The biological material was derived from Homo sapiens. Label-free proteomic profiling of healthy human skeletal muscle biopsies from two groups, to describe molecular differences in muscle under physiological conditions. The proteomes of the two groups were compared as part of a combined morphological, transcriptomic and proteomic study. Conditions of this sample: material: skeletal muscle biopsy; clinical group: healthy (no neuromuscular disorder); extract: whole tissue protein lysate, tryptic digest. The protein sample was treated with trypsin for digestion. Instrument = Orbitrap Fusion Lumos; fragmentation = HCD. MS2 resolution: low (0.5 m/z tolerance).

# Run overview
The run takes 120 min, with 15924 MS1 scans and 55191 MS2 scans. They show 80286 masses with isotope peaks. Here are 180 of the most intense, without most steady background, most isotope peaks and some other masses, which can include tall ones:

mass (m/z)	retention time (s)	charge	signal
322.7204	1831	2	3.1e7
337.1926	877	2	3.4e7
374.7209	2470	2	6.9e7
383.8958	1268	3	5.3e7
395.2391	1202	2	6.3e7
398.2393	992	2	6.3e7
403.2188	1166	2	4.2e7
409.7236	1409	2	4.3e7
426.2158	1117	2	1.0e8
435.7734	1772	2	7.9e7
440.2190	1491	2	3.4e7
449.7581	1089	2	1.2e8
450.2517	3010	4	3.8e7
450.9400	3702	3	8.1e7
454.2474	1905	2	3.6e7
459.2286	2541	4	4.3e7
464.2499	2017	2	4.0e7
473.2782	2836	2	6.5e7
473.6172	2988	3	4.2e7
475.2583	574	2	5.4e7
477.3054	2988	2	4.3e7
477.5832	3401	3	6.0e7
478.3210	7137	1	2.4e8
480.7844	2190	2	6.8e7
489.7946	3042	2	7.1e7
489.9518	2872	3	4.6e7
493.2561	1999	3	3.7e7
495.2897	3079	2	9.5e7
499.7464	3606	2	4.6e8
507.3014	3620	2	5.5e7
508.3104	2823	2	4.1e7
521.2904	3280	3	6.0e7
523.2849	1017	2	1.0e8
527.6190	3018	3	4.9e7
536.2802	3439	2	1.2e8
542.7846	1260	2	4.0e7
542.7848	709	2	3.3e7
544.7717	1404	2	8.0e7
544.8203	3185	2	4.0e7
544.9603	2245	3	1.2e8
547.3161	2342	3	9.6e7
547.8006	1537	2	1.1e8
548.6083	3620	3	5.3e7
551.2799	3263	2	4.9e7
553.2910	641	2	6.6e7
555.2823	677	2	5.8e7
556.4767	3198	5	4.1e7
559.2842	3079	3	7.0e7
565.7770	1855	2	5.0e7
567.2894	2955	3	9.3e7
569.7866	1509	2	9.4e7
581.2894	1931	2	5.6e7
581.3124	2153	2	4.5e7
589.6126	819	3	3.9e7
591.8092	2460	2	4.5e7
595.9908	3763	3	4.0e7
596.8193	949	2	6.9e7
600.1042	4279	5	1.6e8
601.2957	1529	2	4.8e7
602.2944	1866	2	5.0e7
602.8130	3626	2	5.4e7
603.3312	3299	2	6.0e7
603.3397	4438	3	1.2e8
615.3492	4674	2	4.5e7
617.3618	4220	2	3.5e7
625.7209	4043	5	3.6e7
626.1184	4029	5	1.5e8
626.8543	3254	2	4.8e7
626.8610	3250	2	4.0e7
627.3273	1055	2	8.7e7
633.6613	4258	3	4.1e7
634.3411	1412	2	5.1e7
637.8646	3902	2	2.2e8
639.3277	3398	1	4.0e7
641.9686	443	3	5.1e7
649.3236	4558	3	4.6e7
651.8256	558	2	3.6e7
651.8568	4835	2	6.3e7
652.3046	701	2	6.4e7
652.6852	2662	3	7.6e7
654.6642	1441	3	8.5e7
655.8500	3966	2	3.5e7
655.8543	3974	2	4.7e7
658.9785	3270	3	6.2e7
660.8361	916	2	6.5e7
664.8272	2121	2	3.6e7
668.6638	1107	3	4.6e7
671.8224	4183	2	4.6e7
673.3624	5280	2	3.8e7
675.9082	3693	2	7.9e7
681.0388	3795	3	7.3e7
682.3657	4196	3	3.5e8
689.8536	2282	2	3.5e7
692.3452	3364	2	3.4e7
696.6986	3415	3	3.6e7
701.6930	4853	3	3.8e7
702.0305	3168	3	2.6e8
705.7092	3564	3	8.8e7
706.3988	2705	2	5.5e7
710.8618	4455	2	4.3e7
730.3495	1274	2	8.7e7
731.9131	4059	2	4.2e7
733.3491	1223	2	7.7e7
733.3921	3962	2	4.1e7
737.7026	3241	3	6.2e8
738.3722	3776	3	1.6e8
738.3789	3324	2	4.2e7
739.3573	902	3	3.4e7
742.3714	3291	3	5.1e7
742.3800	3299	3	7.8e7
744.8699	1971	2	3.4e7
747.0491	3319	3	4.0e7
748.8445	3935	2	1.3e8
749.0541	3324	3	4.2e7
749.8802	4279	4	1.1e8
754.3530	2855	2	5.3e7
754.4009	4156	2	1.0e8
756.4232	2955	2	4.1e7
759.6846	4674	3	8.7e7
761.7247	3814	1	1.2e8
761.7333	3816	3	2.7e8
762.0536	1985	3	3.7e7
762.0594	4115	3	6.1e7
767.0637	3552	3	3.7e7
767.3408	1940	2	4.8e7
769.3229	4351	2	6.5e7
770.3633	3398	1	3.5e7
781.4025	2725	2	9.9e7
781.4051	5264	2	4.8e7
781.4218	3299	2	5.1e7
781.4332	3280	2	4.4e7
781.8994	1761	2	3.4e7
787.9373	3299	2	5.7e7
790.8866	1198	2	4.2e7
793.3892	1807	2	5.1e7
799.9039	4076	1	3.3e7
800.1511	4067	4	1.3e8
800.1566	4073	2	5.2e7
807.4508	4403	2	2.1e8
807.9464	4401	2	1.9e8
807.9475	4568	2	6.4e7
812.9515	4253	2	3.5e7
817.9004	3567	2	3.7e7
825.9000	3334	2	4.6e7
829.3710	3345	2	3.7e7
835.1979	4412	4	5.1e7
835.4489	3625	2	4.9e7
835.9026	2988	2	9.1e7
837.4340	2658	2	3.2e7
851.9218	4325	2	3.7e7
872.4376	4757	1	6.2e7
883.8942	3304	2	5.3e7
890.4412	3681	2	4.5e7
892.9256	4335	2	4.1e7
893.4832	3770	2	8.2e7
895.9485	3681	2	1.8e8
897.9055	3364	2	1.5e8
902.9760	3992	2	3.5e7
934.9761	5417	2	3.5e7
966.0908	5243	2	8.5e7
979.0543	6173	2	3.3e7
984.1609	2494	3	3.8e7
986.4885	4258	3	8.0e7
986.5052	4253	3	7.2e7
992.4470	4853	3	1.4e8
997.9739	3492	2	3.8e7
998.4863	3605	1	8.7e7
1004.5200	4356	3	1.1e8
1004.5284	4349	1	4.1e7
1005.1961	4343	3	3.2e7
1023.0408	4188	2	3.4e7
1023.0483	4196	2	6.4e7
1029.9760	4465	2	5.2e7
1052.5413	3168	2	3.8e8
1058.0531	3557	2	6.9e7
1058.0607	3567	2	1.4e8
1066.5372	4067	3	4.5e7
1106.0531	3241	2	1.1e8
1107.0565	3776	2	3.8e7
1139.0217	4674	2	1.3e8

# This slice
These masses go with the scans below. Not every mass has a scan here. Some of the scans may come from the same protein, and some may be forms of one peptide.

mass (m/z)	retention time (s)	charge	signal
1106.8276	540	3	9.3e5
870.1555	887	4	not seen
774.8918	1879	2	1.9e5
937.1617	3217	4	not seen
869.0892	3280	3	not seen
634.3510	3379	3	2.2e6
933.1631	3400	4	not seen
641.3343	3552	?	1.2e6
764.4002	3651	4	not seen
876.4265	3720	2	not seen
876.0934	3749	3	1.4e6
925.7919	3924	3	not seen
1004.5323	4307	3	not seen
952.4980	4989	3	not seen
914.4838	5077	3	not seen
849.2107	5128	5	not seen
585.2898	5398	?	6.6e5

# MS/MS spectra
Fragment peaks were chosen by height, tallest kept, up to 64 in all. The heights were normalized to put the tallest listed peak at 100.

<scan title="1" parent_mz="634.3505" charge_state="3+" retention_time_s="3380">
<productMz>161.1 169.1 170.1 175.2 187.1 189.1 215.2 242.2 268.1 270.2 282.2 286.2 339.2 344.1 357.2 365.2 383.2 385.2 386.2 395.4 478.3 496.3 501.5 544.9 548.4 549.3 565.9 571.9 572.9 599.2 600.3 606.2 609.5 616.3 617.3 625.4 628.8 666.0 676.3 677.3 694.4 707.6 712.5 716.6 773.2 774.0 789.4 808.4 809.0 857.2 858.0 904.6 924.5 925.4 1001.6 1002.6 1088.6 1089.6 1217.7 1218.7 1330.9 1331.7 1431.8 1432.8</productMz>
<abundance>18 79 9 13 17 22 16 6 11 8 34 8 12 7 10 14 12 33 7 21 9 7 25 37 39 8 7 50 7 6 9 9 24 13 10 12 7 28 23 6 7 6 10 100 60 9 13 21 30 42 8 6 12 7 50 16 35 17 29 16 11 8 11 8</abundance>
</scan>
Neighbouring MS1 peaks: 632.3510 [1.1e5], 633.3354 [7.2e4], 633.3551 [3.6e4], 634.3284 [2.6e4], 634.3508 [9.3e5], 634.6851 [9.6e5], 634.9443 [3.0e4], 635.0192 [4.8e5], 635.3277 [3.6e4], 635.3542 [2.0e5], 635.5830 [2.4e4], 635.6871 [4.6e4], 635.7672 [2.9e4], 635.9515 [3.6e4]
Best match: STPAITLESPDIKYPLR, 99%
Protein: NADH-cytochrome b5 reductase 3 (CYB5R3, P00387)
Fragment assignments: {"161.1": "a2", "175.2": "y1", "189.1": "b2", "268.1": "b3-H2O", "270.2": "y2-H2O", "286.2": "b3", "339.2": "b4-H2O", "357.2": "b4", "385.2": "y3", "386.2": "y3 isotope", "395.4": "y6++", "478.3": "y12+++", "501.5": "y8++", "544.9": "y9++", "548.4": "y4", "549.3": "y4 isotope", "571.9": "y15+++", "609.5": "y10++", "666.0": "y11++", "676.3": "y5", "707.6": "y12-H2O++", "716.6": "y12++", "773.2": "y13++", "789.4": "y6", "808.4": "y14++", "857.2": "y15++", "904.6": "y7", "1001.6": "y8", "1002.6": "y8 isotope", "1088.6": "y9", "1089.6": "y9 isotope", "1217.7": "y10", "1218.7": "y10 isotope", "1330.9": "y11", "1331.7": "y11 isotope", "1431.8": "y12", "1432.8": "y12 isotope"}

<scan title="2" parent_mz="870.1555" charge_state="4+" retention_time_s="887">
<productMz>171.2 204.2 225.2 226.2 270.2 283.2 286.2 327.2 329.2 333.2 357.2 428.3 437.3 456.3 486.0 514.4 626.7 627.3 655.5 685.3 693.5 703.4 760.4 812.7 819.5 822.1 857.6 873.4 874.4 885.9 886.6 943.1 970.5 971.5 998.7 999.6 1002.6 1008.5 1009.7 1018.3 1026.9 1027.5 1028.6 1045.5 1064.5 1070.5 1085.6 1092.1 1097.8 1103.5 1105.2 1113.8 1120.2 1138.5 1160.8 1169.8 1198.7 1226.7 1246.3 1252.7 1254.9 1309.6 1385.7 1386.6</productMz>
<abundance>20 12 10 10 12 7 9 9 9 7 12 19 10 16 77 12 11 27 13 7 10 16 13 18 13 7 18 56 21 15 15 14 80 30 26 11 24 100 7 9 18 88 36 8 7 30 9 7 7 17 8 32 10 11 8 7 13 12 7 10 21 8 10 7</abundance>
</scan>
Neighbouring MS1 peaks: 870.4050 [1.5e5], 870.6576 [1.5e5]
Best match: GLVGEP[Oxidation]GP[Oxidation]AGSKGESGNKGEP[Oxidation]GSAGPQGPP[Oxidation]GPSGEEGK, 35%; alternatively anything else, 65%
Protein: Collagen alpha-2(I) chain (COL1A2, P08123), if the peptide is right
Fragment assignments: {"171.2": "b2", "204.2": "y2", "270.2": "b3", "327.2": "b4", "333.2": "y3", "428.3": "a5", "437.3": "y9++", "456.3": "b5", "486.0": "y10++", "514.4": "y11++", "655.5": "y14++", "685.3": "y7-H2O", "703.4": "y7", "760.4": "y8", "819.5": "y18++", "873.4": "y9", "874.4": "y9 isotope", "970.5": "y10", "971.5": "y10 isotope", "1008.5": "y33+++", "1027.5": "y11", "1028.6": "y11 isotope", "1070.5": "y35+++", "1103.5": "y36+++", "1113.8": "b25++", "1138.5": "y12-NH3", "1198.7": "y26++", "1252.7": "y13", "1254.9": "b28++", "1309.6": "y14"}

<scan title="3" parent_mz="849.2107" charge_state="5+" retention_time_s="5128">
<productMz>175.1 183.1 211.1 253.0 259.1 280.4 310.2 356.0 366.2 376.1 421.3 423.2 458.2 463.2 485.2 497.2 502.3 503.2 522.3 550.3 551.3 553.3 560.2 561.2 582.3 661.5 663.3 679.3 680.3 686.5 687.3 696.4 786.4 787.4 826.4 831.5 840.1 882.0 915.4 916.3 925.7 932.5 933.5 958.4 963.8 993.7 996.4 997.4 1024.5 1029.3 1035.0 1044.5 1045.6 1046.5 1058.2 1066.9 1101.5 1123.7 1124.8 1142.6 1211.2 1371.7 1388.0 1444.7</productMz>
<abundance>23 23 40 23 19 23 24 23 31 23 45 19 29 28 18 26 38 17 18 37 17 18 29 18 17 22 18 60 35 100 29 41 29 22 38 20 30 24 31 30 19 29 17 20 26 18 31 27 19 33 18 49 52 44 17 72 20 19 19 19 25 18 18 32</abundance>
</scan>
Best match: DHLPPPEEEPLVLMCGPPPMIQYACLPNLDHVGHPTER, 99%
Protein: NADH-cytochrome b5 reductase 3 (CYB5R3, P00387)
Fragment assignments: {"175.1": "y1", "253.0": "b2", "366.2": "b3", "458.2": "b8++", "463.2": "b4", "485.2": "y4-NH3", "502.3": "y4", "503.2": "y4 isotope", "560.2": "b5", "679.3": "y6-NH3", "680.3": "y6-NH3 isotope", "686.5": "y12++", "696.4": "y6", "786.4": "b7", "915.4": "b8", "932.5": "y8", "933.5": "y8 isotope", "1044.5": "b9", "1066.9": "y29+++", "1142.6": "y10-H2O", "1211.2": "b22++", "1371.7": "y12"}

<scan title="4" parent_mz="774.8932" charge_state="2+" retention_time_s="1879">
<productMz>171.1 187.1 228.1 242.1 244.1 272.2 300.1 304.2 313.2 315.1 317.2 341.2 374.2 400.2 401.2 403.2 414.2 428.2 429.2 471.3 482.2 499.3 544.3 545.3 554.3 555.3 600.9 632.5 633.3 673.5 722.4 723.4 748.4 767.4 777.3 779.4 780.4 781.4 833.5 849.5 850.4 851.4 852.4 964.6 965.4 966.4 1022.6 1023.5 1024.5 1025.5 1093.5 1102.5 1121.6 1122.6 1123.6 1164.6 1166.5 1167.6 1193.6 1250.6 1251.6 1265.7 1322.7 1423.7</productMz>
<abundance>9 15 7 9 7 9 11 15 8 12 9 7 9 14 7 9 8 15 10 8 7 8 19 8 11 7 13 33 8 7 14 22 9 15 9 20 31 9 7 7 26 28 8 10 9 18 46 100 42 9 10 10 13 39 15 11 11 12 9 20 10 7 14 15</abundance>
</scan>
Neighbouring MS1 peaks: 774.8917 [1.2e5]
Best match: GEIGAVGN[Deamidated]AGPAGPAGPR, 90%
Protein: Collagen alpha-2(I) chain (COL1A2, P08123)
Fragment assignments: {"187.1": "b2", "272.2": "y2 or a3", "300.1": "b3", "400.2": "y4", "428.2": "b5", "499.3": "a6", "554.3": "y6", "722.4": "y8", "779.4": "y9", "833.5": "y10-NH3", "850.4": "y10", "965.4": "y11", "1022.6": "y12", "1121.6": "y13"}

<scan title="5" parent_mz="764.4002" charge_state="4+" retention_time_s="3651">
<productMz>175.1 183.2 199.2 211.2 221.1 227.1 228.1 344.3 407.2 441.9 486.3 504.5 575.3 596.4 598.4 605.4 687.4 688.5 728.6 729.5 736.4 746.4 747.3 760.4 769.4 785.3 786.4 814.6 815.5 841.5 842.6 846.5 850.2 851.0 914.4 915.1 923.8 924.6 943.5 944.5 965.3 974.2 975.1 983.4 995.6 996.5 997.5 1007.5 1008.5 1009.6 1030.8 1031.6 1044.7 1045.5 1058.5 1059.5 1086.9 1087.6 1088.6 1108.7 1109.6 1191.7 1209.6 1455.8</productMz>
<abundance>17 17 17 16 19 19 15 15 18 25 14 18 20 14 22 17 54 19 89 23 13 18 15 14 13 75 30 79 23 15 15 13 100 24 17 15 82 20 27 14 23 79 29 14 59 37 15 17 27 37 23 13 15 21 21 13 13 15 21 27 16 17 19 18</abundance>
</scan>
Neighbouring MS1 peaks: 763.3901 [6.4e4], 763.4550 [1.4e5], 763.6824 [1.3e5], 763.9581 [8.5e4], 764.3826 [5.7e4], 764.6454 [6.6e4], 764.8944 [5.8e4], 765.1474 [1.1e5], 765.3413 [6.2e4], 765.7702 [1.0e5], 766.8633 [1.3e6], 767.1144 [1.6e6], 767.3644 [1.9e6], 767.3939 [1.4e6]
Best match: KMEEGPLPLLTFATAPYHDQKPGTSGLR, 99%
Protein: Isoform 2 of Phosphoglucomutase-1 (PGM1, P36871-2)
Fragment assignments: {"175.1": "y1", "344.3": "y7++", "441.9": "b8++", "575.3": "b5", "598.4": "y11++", "605.4": "b11++", "687.4": "y7", "688.5": "y7 isotope", "728.6": "y13++", "785.3": "b7", "786.4": "b7 isotope", "814.6": "y15++", "815.5": "y8", "846.5": "y24+++", "850.2": "y16++", "923.8": "y17++", "943.5": "y9", "944.5": "y9 isotope", "974.2": "y18++", "995.6": "b9", "996.5": "b9 isotope", "1030.8": "y19++", "1058.5": "y10", "1059.5": "y10 isotope", "1108.7": "b10", "1109.6": "b10 isotope", "1209.6": "b11", "1455.8": "y13"}

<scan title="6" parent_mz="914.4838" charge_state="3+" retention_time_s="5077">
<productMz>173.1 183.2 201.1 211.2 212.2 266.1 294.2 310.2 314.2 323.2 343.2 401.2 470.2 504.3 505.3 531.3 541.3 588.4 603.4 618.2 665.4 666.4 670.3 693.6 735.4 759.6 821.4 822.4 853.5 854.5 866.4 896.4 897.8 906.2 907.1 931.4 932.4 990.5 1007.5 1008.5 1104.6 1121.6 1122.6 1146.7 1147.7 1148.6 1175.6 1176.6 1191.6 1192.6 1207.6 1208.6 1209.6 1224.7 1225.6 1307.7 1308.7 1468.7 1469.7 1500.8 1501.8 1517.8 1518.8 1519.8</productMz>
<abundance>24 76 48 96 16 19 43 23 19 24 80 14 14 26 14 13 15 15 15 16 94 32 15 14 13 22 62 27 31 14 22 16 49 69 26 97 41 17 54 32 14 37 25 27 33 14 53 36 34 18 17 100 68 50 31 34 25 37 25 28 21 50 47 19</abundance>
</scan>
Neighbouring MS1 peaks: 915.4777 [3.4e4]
Best match: SLLSSAENEPPVPLVSNWRPPQPIN, 99%
Protein: Carbonic anhydrase 3 (CA3, P07451)
Fragment assignments: {"173.1": "a2", "201.1": "b2", "314.2": "b3", "343.2": "y3", "401.2": "b4", "470.2": "b5-H2O", "504.3": "y8++", "531.3": "a6", "541.3": "b6-H2O", "665.4": "y6", "666.4": "y6 isotope", "670.3": "b7-H2O", "759.6": "y13++", "821.4": "y7", "822.4": "y7 isotope", "906.2": "y16++", "931.4": "b9", "932.4": "b9 isotope", "990.5": "y8-NH3", "1007.5": "y8", "1008.5": "y8 isotope", "1104.6": "y9-NH3", "1121.6": "y9", "1122.6": "y9 isotope", "1207.6": "b12-NH3", "1208.6": "y10", "1209.6": "y10 isotope", "1224.7": "b12", "1225.6": "b12 isotope", "1307.7": "y11", "1308.7": "y11 isotope", "1500.8": "y13-NH3", "1501.8": "y13-NH3 isotope", "1517.8": "y13", "1518.8": "y13 isotope"}

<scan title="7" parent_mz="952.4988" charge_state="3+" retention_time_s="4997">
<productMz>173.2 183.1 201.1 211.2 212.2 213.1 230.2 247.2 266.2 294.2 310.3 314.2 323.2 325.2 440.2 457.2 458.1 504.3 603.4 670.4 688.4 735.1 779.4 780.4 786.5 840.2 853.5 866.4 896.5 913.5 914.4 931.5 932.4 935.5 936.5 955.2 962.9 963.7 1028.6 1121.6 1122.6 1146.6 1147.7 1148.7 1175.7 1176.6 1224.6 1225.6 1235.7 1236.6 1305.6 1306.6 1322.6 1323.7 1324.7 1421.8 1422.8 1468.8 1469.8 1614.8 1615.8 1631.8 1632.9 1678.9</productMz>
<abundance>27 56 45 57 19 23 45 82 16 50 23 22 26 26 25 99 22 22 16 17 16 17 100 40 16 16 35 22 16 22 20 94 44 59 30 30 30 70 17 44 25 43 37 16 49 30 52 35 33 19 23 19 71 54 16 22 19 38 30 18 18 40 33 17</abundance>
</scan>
Against scan 6, the neutral mass is about 114.05 Da heavier. Shared peaks include that scan's b2, b3, b9 and b12. Moved by the same mass: that scan's y3 to 457.2 (y4 here), y6 to 779.4 (y7 here), y7 to 935.5 (y8 here), y8 to 1121.6 (y9 here), y9 to 1235.7 (y10 here).
Best match: SLLSSAENEPPVPLVSNWRPPQPINN, 99%
Protein: Carbonic anhydrase 3 (CA3, P07451)
Fragment assignments: {"173.2": "a2", "183.1": "b2-H2O", "201.1": "b2", "247.2": "y2", "314.2": "b3", "440.2": "y4-NH3", "457.2": "y4", "458.1": "y4 isotope", "670.4": "b7-H2O", "688.4": "b7", "779.4": "y7", "780.4": "y7 isotope", "866.4": "y15++", "913.5": "b9-H2O", "931.5": "b9", "932.4": "b9 isotope", "935.5": "y8", "936.5": "y8 isotope", "962.9": "y17++", "1028.6": "b10", "1121.6": "y9", "1122.6": "y9 isotope", "1224.6": "b12", "1225.6": "b12 isotope", "1235.7": "y10", "1236.6": "y10 isotope", "1305.6": "y11-NH3 or b24++", "1322.6": "y11", "1323.7": "y11 isotope", "1421.8": "y12", "1422.8": "y12 isotope", "1614.8": "y14-NH3", "1615.8": "y14-NH3 isotope", "1631.8": "y14", "1632.9": "y14 isotope"}

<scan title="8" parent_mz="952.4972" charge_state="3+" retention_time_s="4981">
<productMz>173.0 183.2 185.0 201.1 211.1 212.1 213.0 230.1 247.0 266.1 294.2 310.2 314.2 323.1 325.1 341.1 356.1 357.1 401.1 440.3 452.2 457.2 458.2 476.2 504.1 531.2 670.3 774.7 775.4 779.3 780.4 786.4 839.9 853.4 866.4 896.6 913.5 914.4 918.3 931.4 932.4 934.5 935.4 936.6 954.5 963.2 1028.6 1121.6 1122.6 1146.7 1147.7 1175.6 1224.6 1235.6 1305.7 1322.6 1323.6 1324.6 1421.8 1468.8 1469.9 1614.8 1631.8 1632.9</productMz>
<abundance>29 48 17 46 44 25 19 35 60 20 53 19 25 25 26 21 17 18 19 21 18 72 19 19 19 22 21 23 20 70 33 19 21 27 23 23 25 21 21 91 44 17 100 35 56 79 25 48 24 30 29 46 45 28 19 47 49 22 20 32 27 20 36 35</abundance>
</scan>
Same precursor as scan 7 and at about the same time. The peaks in common include that scan's y8, y9, y10, y11, y12, y14, y15++ and y17++.
Best match: SLLSSAENEPPVPLVSNWRPPQPINN, 99%
Protein: Carbonic anhydrase 3 (CA3, P07451)
Fragment assignments: {"173.0": "a2", "183.2": "b2-H2O", "201.1": "b2", "247.0": "y2", "314.2": "b3", "401.1": "b4", "457.2": "y4", "458.2": "y4 isotope", "531.2": "a6", "670.3": "b7-H2O", "779.3": "y7", "780.4": "y7 isotope", "866.4": "y15++", "931.4": "b9", "932.4": "b9 isotope", "935.4": "y8", "936.6": "y8 isotope", "963.2": "y17++", "1028.6": "b10", "1121.6": "y9", "1122.6": "y9 isotope", "1224.6": "b12", "1235.6": "y10", "1305.7": "b24++ or y11-NH3", "1322.6": "y11", "1323.6": "y11 isotope", "1421.8": "y12", "1614.8": "y14-NH3", "1631.8": "y14", "1632.9": "y14 isotope"}

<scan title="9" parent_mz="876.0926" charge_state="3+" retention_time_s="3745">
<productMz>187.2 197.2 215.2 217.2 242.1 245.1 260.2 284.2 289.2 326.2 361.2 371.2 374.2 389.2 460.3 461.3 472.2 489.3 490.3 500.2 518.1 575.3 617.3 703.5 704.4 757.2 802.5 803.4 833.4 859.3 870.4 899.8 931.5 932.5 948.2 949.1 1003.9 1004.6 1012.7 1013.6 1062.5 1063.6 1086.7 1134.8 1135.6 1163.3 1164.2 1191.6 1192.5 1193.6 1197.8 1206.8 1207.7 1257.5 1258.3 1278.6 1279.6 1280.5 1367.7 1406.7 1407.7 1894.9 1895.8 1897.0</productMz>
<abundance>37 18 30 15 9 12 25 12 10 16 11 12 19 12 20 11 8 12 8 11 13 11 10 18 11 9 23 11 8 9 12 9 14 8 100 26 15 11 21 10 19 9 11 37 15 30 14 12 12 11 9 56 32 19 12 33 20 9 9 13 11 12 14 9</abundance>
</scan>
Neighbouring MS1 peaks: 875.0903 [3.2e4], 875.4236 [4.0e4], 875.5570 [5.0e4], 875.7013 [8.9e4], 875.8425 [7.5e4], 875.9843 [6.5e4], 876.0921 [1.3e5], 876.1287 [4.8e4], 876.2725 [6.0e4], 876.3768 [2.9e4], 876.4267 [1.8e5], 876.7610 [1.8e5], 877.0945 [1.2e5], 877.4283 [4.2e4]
Best match: ITSGPFEPDLYKSEMEVQDAELK, 99%
Protein: Proliferation-associated protein 2G4 (PA2G4, Q9UQ80)
Fragment assignments: {"187.2": "a2", "197.2": "b2-H2O", "215.2": "b2", "242.1": "y2-H2O", "260.2": "y2", "284.2": "b3-H2O", "371.2": "y3-H2O", "389.2": "y3", "460.3": "y4", "575.3": "y5", "802.5": "y7", "803.4": "y7 isotope", "870.4": "prec-H2O+++", "899.8": "y15++", "931.5": "y8", "932.5": "y8 isotope", "948.2": "y16++", "1012.7": "y17++", "1062.5": "y9", "1063.6": "y9 isotope", "1134.8": "y19++", "1163.3": "y20++", "1191.6": "y10", "1206.8": "y21++", "1257.5": "y22++", "1278.6": "y11", "1279.6": "y11 isotope", "1406.7": "y12", "1407.7": "y12 isotope", "1894.9": "y16", "1895.8": "y16 isotope"}

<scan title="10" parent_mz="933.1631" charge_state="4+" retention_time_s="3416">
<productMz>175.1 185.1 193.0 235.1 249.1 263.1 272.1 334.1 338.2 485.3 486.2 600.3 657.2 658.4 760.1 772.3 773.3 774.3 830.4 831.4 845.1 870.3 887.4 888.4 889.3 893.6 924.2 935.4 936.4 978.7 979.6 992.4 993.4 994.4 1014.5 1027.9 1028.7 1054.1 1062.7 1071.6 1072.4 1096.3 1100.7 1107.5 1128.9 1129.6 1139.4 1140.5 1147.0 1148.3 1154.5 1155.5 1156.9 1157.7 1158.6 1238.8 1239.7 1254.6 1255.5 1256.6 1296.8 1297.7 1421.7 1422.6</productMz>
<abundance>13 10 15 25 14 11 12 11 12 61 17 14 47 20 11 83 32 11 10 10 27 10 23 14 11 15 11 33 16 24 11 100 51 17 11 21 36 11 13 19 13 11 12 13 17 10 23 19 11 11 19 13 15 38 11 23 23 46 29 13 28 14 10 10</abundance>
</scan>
Best match: GPQGHQGPAGPP[Oxidation]GPP[Oxidation]GPPGP[Oxidation]P[Oxidation]GVSGGGYDFGYDGDFYR, 30%; alternatively GPQGHQGPAGPP[Oxidation]GP[Oxidation]P[Oxidation]GPPGPP[Oxidation]GVSGGGYDFGYDGDFYR, 20%; alternatively GPQGHQGPAGPPGP[Oxidation]P[Oxidation]GPP[Oxidation]GPP[Oxidation]GVSGGGYDFGYDGDFYR, 10%; alternatively anything else, 40%
Protein: Collagen alpha-2(I) chain (COL1A2, P08123), if the peptide is right
Fragment assignments (first sequence): {"175.1": "y1", "338.2": "y2", "485.3": "y3", "486.2": "y3 isotope", "600.3": "y4", "657.2": "y5", "658.4": "y5 isotope", "760.1": "b17++", "772.3": "y6", "773.3": "y6 isotope", "830.4": "b9", "887.4": "b10", "888.4": "b10 isotope", "893.6": "b20++", "935.4": "y7", "936.4": "y7 isotope", "978.7": "b22++", "992.4": "y8", "993.4": "y8 isotope", "1027.9": "b23++", "1062.7": "b24-H2O++", "1071.6": "b24++", "1139.4": "y9", "1140.5": "y9 isotope", "1154.5": "b13", "1155.5": "b13 isotope", "1238.8": "b28++", "1254.6": "y10", "1255.5": "y10 isotope", "1421.7": "b16", "1422.6": "b16 isotope"}

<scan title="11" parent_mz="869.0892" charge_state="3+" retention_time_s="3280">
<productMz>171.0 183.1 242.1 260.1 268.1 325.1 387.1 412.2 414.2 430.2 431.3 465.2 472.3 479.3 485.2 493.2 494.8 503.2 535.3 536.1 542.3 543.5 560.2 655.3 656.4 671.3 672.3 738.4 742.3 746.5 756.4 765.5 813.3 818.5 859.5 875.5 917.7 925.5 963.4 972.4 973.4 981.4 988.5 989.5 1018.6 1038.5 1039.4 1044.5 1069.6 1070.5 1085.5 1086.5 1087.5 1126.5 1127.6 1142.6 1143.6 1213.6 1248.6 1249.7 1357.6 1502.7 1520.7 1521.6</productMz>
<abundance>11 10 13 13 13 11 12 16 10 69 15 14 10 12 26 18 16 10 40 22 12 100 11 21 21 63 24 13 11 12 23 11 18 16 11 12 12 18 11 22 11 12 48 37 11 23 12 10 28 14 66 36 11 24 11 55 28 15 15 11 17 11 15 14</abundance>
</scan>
Best match: GSDGSVGPVGPAGPIGSAGPP[Oxidation]GFP[Oxidation]GAP[Oxidation]GP[Oxidation]K, 75%; alternatively anything else, 25%
Protein: Collagen alpha-2(I) chain (COL1A2, P08123), if the peptide is right
Fragment assignments: {"242.1": "b3-H2O or y2-H2O", "260.1": "b3 or y2", "412.2": "y4-H2O", "430.2": "y4", "431.3": "y4 isotope", "485.2": "b6-H2O", "494.8": "y10++", "503.2": "b6", "542.3": "b7-H2O", "543.5": "y11++", "560.2": "b7", "671.3": "y7", "672.3": "y7 isotope", "738.4": "b9-H2O", "756.4": "b9", "813.3": "b10 or y18++", "818.5": "y8", "875.5": "y9", "925.5": "y21++", "963.4": "b12-H2O", "981.4": "b12", "988.5": "y10", "989.5": "y10 isotope", "1038.5": "b13", "1039.4": "b13 isotope", "1085.5": "y11", "1086.5": "y11 isotope", "1142.6": "y12", "1143.6": "y12 isotope", "1213.6": "y13", "1248.6": "b15", "1249.7": "b15 isotope", "1357.6": "y15", "1502.7": "b19-H2O", "1520.7": "b19", "1521.6": "b19 isotope"}

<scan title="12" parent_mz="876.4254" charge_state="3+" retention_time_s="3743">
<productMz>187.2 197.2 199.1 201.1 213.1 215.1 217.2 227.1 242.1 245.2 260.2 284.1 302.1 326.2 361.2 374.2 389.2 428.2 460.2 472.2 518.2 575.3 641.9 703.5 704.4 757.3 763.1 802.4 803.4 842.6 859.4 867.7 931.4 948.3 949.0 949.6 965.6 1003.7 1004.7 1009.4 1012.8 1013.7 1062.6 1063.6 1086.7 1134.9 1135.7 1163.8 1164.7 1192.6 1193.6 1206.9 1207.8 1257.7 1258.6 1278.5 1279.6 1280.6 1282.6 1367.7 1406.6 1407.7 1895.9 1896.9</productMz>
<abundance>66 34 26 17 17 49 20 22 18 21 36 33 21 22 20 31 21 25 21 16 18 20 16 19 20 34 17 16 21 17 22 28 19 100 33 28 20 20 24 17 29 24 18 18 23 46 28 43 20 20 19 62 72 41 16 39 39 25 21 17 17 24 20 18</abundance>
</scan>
Best match: ITSGPFEPDLYKSEMEVQ[Deamidated]DAELK, 35%; alternatively ITSGPFEPDLYKSEMEVQDAELK selected as M+1, 5%; alternatively anything else, 60%
Protein: Proliferation-associated protein 2G4 (PA2G4, Q9UQ80), if the peptide is right
Fragment assignments (first sequence): {"187.2": "a2", "197.2": "b2-H2O", "215.1": "b2", "242.1": "y2-H2O", "260.2": "y2", "284.1": "b3-H2O", "302.1": "b3", "389.2": "y3", "428.2": "a5", "460.2": "y4", "575.3": "y5", "704.4": "y6 or y12++", "757.3": "y19+++", "803.4": "y7", "842.6": "y14++", "948.3": "y16++", "1012.8": "y17++", "1063.6": "y9", "1086.7": "y18++", "1134.9": "y19++", "1163.8": "y20++", "1192.6": "y10", "1206.9": "y21++", "1257.7": "y22++", "1407.7": "y12", "1895.9": "y16", "1896.9": "y16 isotope"}

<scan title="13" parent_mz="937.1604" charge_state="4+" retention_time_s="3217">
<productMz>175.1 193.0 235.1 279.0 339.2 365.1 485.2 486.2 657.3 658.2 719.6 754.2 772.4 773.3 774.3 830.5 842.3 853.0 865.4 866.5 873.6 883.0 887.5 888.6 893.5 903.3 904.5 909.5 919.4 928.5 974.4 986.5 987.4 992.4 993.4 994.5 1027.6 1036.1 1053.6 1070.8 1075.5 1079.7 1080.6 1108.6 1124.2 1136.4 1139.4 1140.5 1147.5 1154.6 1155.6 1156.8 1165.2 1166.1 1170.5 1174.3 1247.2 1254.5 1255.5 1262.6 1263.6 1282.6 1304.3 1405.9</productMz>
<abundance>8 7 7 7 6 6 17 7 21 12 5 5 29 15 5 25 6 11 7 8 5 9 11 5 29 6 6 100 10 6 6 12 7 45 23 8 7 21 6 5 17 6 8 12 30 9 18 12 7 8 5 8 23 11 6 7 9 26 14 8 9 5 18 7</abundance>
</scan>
Best match: GPQGHQGPAGP[Oxidation]P[Oxidation]GPP[Oxidation]GPP[Oxidation]GP[Oxidation]PGVSGGGYDFGYDGDFYR, 25%; alternatively GPQGHQGPAGPP[Oxidation]GP[Oxidation]P[Oxidation]GPP[Oxidation]GP[Oxidation]PGVSGGGYDFGYDGDFYR, 20%; alternatively GPQGHQGPAGP[Oxidation]PGP[Oxidation]P[Oxidation]GPP[Oxidation]GPP[Oxidation]GVSGGGYDFGYDGDFYR, 10%; alternatively GPQGHQGPAGP[Oxidation]P[Oxidation]GP[Oxidation]P[Oxidation]GPP[Oxidation]GPPGVSGGGYDFGYDGDFYR, 5%; alternatively anything else, 40%
Protein: Collagen alpha-2(I) chain (COL1A2, P08123), if the peptide is right
Fragment assignments (first sequence): {"175.1": "y1", "485.2": "y3", "486.2": "y3 isotope", "657.3": "y5", "658.2": "y5 isotope", "754.2": "y6-H2O", "772.4": "y6", "773.3": "y6 isotope", "830.5": "b9", "853.0": "b19++", "887.5": "b10", "888.6": "b10 isotope", "909.5": "b20++", "974.4": "y8-H2O", "986.5": "b22++", "992.4": "y8", "993.4": "y8 isotope", "1036.1": "b23++", "1079.7": "b24++", "1136.4": "b26++ or y34+++", "1139.4": "y9", "1140.5": "y9 isotope", "1165.2": "b27++", "1170.5": "b13", "1254.5": "y10", "1255.5": "y10 isotope", "1304.3": "b29++"}

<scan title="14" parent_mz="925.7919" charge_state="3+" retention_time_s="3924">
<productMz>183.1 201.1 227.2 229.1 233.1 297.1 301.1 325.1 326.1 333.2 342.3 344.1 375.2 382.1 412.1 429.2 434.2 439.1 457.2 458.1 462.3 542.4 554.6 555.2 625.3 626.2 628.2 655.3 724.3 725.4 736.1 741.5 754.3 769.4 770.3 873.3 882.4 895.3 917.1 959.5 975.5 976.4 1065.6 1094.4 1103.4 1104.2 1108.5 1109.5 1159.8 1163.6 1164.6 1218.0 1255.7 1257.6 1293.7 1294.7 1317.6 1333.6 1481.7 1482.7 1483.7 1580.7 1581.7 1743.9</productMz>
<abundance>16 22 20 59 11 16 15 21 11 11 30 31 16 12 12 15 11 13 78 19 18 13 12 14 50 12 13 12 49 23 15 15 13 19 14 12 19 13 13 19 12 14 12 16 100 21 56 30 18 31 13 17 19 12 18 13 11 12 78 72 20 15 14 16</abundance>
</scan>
Best match: LDLDIPVQHYVPEFPEKEYEGEK selected as M+1, 85%; alternatively anything else, 15%
Protein: Serine beta-lactamase-like protein LACTB, mitochondrial (LACTB, P83111)
Fragment assignments: {"201.1": "a2", "229.1": "b2", "333.2": "y3", "342.3": "b3", "429.2": "a4", "439.1": "b4-H2O", "457.2": "b4", "458.1": "b4 isotope", "462.3": "y4", "625.3": "y5", "626.2": "y5 isotope", "736.1": "y18+++", "741.5": "y12++", "754.3": "y6", "882.4": "y7", "1103.4": "y18++", "1108.5": "y9", "1109.5": "y9 isotope", "1159.8": "y19++", "1255.7": "y10", "1293.7": "b11", "1294.7": "b11 isotope", "1481.7": "y12", "1482.7": "y12 isotope", "1580.7": "y13", "1581.7": "y13 isotope", "1743.9": "y14"}

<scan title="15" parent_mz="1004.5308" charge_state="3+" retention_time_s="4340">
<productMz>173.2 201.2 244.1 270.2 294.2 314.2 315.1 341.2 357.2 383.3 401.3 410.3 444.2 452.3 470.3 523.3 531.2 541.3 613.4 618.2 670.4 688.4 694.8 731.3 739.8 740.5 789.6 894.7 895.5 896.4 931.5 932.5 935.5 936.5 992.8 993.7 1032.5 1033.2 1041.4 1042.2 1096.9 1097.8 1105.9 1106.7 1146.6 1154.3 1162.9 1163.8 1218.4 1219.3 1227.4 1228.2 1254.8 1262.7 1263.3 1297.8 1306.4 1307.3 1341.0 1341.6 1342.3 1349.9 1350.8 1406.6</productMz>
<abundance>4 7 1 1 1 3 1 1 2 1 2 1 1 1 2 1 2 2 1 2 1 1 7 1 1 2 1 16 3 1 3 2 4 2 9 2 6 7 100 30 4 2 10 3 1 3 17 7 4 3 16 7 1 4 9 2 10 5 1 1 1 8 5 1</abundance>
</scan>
Against scan 7, the neutral mass is about 156.10 Da heavier. The peaks in common include that scan's b2, b3 and b9. Shifted by that mass, divided by the ion's charge: that scan's y7 to 935.5 (y8 here), y17++ to 1041.4 (y18++ here).
Best match: SLLSSAENEPPVPLVSNWRPPQPINNR, 99%
Protein: Carbonic anhydrase 3 (CA3, P07451)
Fragment assignments: {"173.2": "a2", "201.2": "b2", "314.2": "b3", "694.8": "y18+++", "894.7": "y15++", "931.5": "b9", "932.5": "b9 isotope", "935.5": "y8", "936.5": "y8 isotope", "992.8": "y17++", "1041.4": "y18++", "1105.9": "y19++", "1162.9": "y20++", "1218.4": "y21-H2O++", "1227.4": "y21++", "1262.7": "y22++", "1306.4": "y23++", "1349.9": "y24++"}

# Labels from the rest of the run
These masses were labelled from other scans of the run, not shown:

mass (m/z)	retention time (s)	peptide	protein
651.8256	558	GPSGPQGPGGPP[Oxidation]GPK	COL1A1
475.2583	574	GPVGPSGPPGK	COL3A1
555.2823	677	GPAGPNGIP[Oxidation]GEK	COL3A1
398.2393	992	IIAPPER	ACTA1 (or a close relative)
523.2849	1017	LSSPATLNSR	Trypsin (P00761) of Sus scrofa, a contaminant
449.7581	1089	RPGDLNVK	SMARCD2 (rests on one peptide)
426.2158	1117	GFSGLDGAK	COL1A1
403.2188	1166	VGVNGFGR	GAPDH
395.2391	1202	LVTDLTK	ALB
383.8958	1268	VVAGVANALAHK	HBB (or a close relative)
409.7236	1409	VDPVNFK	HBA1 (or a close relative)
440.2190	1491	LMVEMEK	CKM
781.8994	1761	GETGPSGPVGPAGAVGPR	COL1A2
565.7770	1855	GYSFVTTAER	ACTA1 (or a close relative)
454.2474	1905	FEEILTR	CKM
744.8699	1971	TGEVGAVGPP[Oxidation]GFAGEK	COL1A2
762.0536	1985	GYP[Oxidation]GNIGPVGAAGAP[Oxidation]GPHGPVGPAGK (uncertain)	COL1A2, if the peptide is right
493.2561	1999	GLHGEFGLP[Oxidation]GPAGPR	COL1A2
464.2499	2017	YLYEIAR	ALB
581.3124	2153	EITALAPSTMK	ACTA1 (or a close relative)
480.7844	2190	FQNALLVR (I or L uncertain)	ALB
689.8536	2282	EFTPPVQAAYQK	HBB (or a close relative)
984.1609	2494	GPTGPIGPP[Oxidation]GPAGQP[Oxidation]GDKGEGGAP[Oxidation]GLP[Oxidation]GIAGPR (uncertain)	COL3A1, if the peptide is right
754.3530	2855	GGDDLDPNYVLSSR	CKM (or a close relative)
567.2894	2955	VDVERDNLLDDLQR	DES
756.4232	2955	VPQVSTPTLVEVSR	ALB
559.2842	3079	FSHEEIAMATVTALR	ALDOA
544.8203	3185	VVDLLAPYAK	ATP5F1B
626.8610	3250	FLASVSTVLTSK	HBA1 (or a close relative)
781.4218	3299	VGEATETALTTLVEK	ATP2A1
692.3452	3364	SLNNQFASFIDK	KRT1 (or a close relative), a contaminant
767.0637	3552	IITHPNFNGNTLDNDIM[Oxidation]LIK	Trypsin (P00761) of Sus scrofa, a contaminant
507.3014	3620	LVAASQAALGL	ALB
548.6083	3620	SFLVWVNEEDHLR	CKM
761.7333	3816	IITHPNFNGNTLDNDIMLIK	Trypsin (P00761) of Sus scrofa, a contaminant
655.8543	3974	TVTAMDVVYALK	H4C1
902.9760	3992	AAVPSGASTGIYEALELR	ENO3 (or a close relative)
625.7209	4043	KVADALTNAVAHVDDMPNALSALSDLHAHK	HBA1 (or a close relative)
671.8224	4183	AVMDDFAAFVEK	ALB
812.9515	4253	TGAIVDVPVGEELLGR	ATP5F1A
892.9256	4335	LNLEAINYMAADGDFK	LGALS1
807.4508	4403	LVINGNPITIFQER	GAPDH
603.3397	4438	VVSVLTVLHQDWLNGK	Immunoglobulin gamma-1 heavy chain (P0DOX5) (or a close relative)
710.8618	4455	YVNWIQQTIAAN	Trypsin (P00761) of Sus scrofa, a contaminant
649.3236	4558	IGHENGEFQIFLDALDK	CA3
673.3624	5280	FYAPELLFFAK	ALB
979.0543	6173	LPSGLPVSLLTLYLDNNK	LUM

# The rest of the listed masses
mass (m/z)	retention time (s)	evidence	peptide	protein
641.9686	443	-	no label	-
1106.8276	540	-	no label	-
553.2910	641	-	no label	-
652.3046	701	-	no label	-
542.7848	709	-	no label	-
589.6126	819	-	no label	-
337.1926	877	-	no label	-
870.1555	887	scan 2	GLVGEP[Oxidation]GP[Oxidation]AGSKGESGNKGEP[Oxidation]GSAGPQGPP[Oxidation]GPSGEEGK (only a guess)	COL1A2, if the peptide is right
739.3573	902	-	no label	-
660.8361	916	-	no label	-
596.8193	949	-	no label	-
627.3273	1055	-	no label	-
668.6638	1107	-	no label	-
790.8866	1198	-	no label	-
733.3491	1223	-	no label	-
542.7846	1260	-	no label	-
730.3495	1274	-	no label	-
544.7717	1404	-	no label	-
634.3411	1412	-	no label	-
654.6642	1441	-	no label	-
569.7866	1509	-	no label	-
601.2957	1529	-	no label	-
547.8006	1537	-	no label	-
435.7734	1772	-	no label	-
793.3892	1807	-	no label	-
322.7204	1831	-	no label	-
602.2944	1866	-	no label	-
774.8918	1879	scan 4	GEIGAVGN[Deamidated]AGPAGPAGPR	COL1A2
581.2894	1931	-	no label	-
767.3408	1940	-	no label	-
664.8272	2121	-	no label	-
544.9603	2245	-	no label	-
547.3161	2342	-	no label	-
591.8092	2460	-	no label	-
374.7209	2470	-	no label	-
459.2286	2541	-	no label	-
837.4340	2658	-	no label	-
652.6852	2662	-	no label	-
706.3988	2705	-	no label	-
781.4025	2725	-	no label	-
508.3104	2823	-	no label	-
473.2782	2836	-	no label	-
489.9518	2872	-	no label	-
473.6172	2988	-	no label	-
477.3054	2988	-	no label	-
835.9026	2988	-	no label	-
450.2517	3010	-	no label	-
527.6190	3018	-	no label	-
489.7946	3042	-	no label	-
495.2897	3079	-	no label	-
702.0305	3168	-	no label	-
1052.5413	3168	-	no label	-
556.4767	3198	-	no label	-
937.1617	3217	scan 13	GPQGHQGPAGP[Oxidation]P[Oxidation]GPP[Oxidation]GPP[Oxidation]GP[Oxidation]PGVSGGGYDFGYDGDFYR (only a guess)	COL1A2, if the peptide is right
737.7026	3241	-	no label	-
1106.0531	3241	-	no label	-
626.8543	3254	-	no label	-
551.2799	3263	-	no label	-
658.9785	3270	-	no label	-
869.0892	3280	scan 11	GSDGSVGPVGPAGPIGSAGPP[Oxidation]GFP[Oxidation]GAP[Oxidation]GP[Oxidation]K (uncertain)	COL1A2, if the peptide is right
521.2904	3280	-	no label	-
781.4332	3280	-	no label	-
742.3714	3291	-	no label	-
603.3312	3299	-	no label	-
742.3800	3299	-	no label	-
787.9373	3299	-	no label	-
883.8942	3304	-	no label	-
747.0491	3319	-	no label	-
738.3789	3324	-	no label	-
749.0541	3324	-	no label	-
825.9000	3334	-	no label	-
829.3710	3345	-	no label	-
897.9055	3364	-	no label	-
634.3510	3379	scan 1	STPAITLESPDIKYPLR	CYB5R3
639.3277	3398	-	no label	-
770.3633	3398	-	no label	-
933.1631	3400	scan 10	GPQGHQGPAGPP[Oxidation]GPP[Oxidation]GPPGP[Oxidation]P[Oxidation]GVSGGGYDFGYDGDFYR (only a guess)	COL1A2, if the peptide is right
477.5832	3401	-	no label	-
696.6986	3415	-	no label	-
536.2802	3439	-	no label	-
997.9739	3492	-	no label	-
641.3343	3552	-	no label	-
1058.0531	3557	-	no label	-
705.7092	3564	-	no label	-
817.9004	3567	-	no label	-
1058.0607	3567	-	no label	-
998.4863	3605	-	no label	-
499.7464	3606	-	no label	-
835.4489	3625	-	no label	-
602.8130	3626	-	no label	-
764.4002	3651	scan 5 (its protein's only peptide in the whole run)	KMEEGPLPLLTFATAPYHDQKPGTSGLR	PGM1 (rests on one peptide)
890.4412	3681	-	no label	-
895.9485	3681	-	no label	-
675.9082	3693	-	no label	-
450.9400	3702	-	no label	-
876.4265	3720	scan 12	ITSGPFEPDLYKSEMEVQ[Deamidated]DAELK (only a guess)	PA2G4, if the peptide is right
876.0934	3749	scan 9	ITSGPFEPDLYKSEMEVQDAELK	PA2G4
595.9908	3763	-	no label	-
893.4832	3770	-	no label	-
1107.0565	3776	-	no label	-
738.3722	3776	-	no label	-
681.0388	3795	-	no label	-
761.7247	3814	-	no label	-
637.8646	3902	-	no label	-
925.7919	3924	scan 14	LDLDIPVQHYVPEFPEKEYEGEK selected as M+1	LACTB
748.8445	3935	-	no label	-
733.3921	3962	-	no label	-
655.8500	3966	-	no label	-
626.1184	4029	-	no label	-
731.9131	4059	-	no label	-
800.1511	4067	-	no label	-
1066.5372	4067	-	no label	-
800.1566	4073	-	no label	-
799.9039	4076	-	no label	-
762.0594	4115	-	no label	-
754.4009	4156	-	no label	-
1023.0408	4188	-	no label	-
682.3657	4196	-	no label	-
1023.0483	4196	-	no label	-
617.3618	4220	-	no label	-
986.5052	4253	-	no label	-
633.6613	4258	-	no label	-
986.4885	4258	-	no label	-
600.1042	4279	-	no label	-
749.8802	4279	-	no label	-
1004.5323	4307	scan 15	SLLSSAENEPPVPLVSNWRPPQPINNR	CA3
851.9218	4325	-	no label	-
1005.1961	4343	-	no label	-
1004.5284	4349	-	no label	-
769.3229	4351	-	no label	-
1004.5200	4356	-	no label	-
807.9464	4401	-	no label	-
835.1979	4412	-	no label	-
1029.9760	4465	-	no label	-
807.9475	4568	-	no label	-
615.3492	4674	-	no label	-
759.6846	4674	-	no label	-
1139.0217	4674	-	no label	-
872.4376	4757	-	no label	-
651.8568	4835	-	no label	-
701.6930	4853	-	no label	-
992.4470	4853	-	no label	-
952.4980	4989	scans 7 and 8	SLLSSAENEPPVPLVSNWRPPQPINN	CA3
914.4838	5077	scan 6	SLLSSAENEPPVPLVSNWRPPQPIN	CA3
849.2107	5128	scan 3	DHLPPPEEEPLVLMCGPPPMIQYACLPNLDHVGHPTER	CYB5R3
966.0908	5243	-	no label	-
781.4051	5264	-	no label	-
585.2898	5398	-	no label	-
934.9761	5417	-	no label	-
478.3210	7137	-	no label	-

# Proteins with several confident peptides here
- Scans 1 and 3: 2 peptides of NADH-cytochrome b5 reductase 3 (CYB5R3, P00387). These scans cover residues 30-46 and 260-297 of its 301 residues.
- Scans 6, 7, 8 and 15: 3 peptides of Carbonic anhydrase 3 (CA3, P07451). These scans cover residues 227-253 of its 260 residues.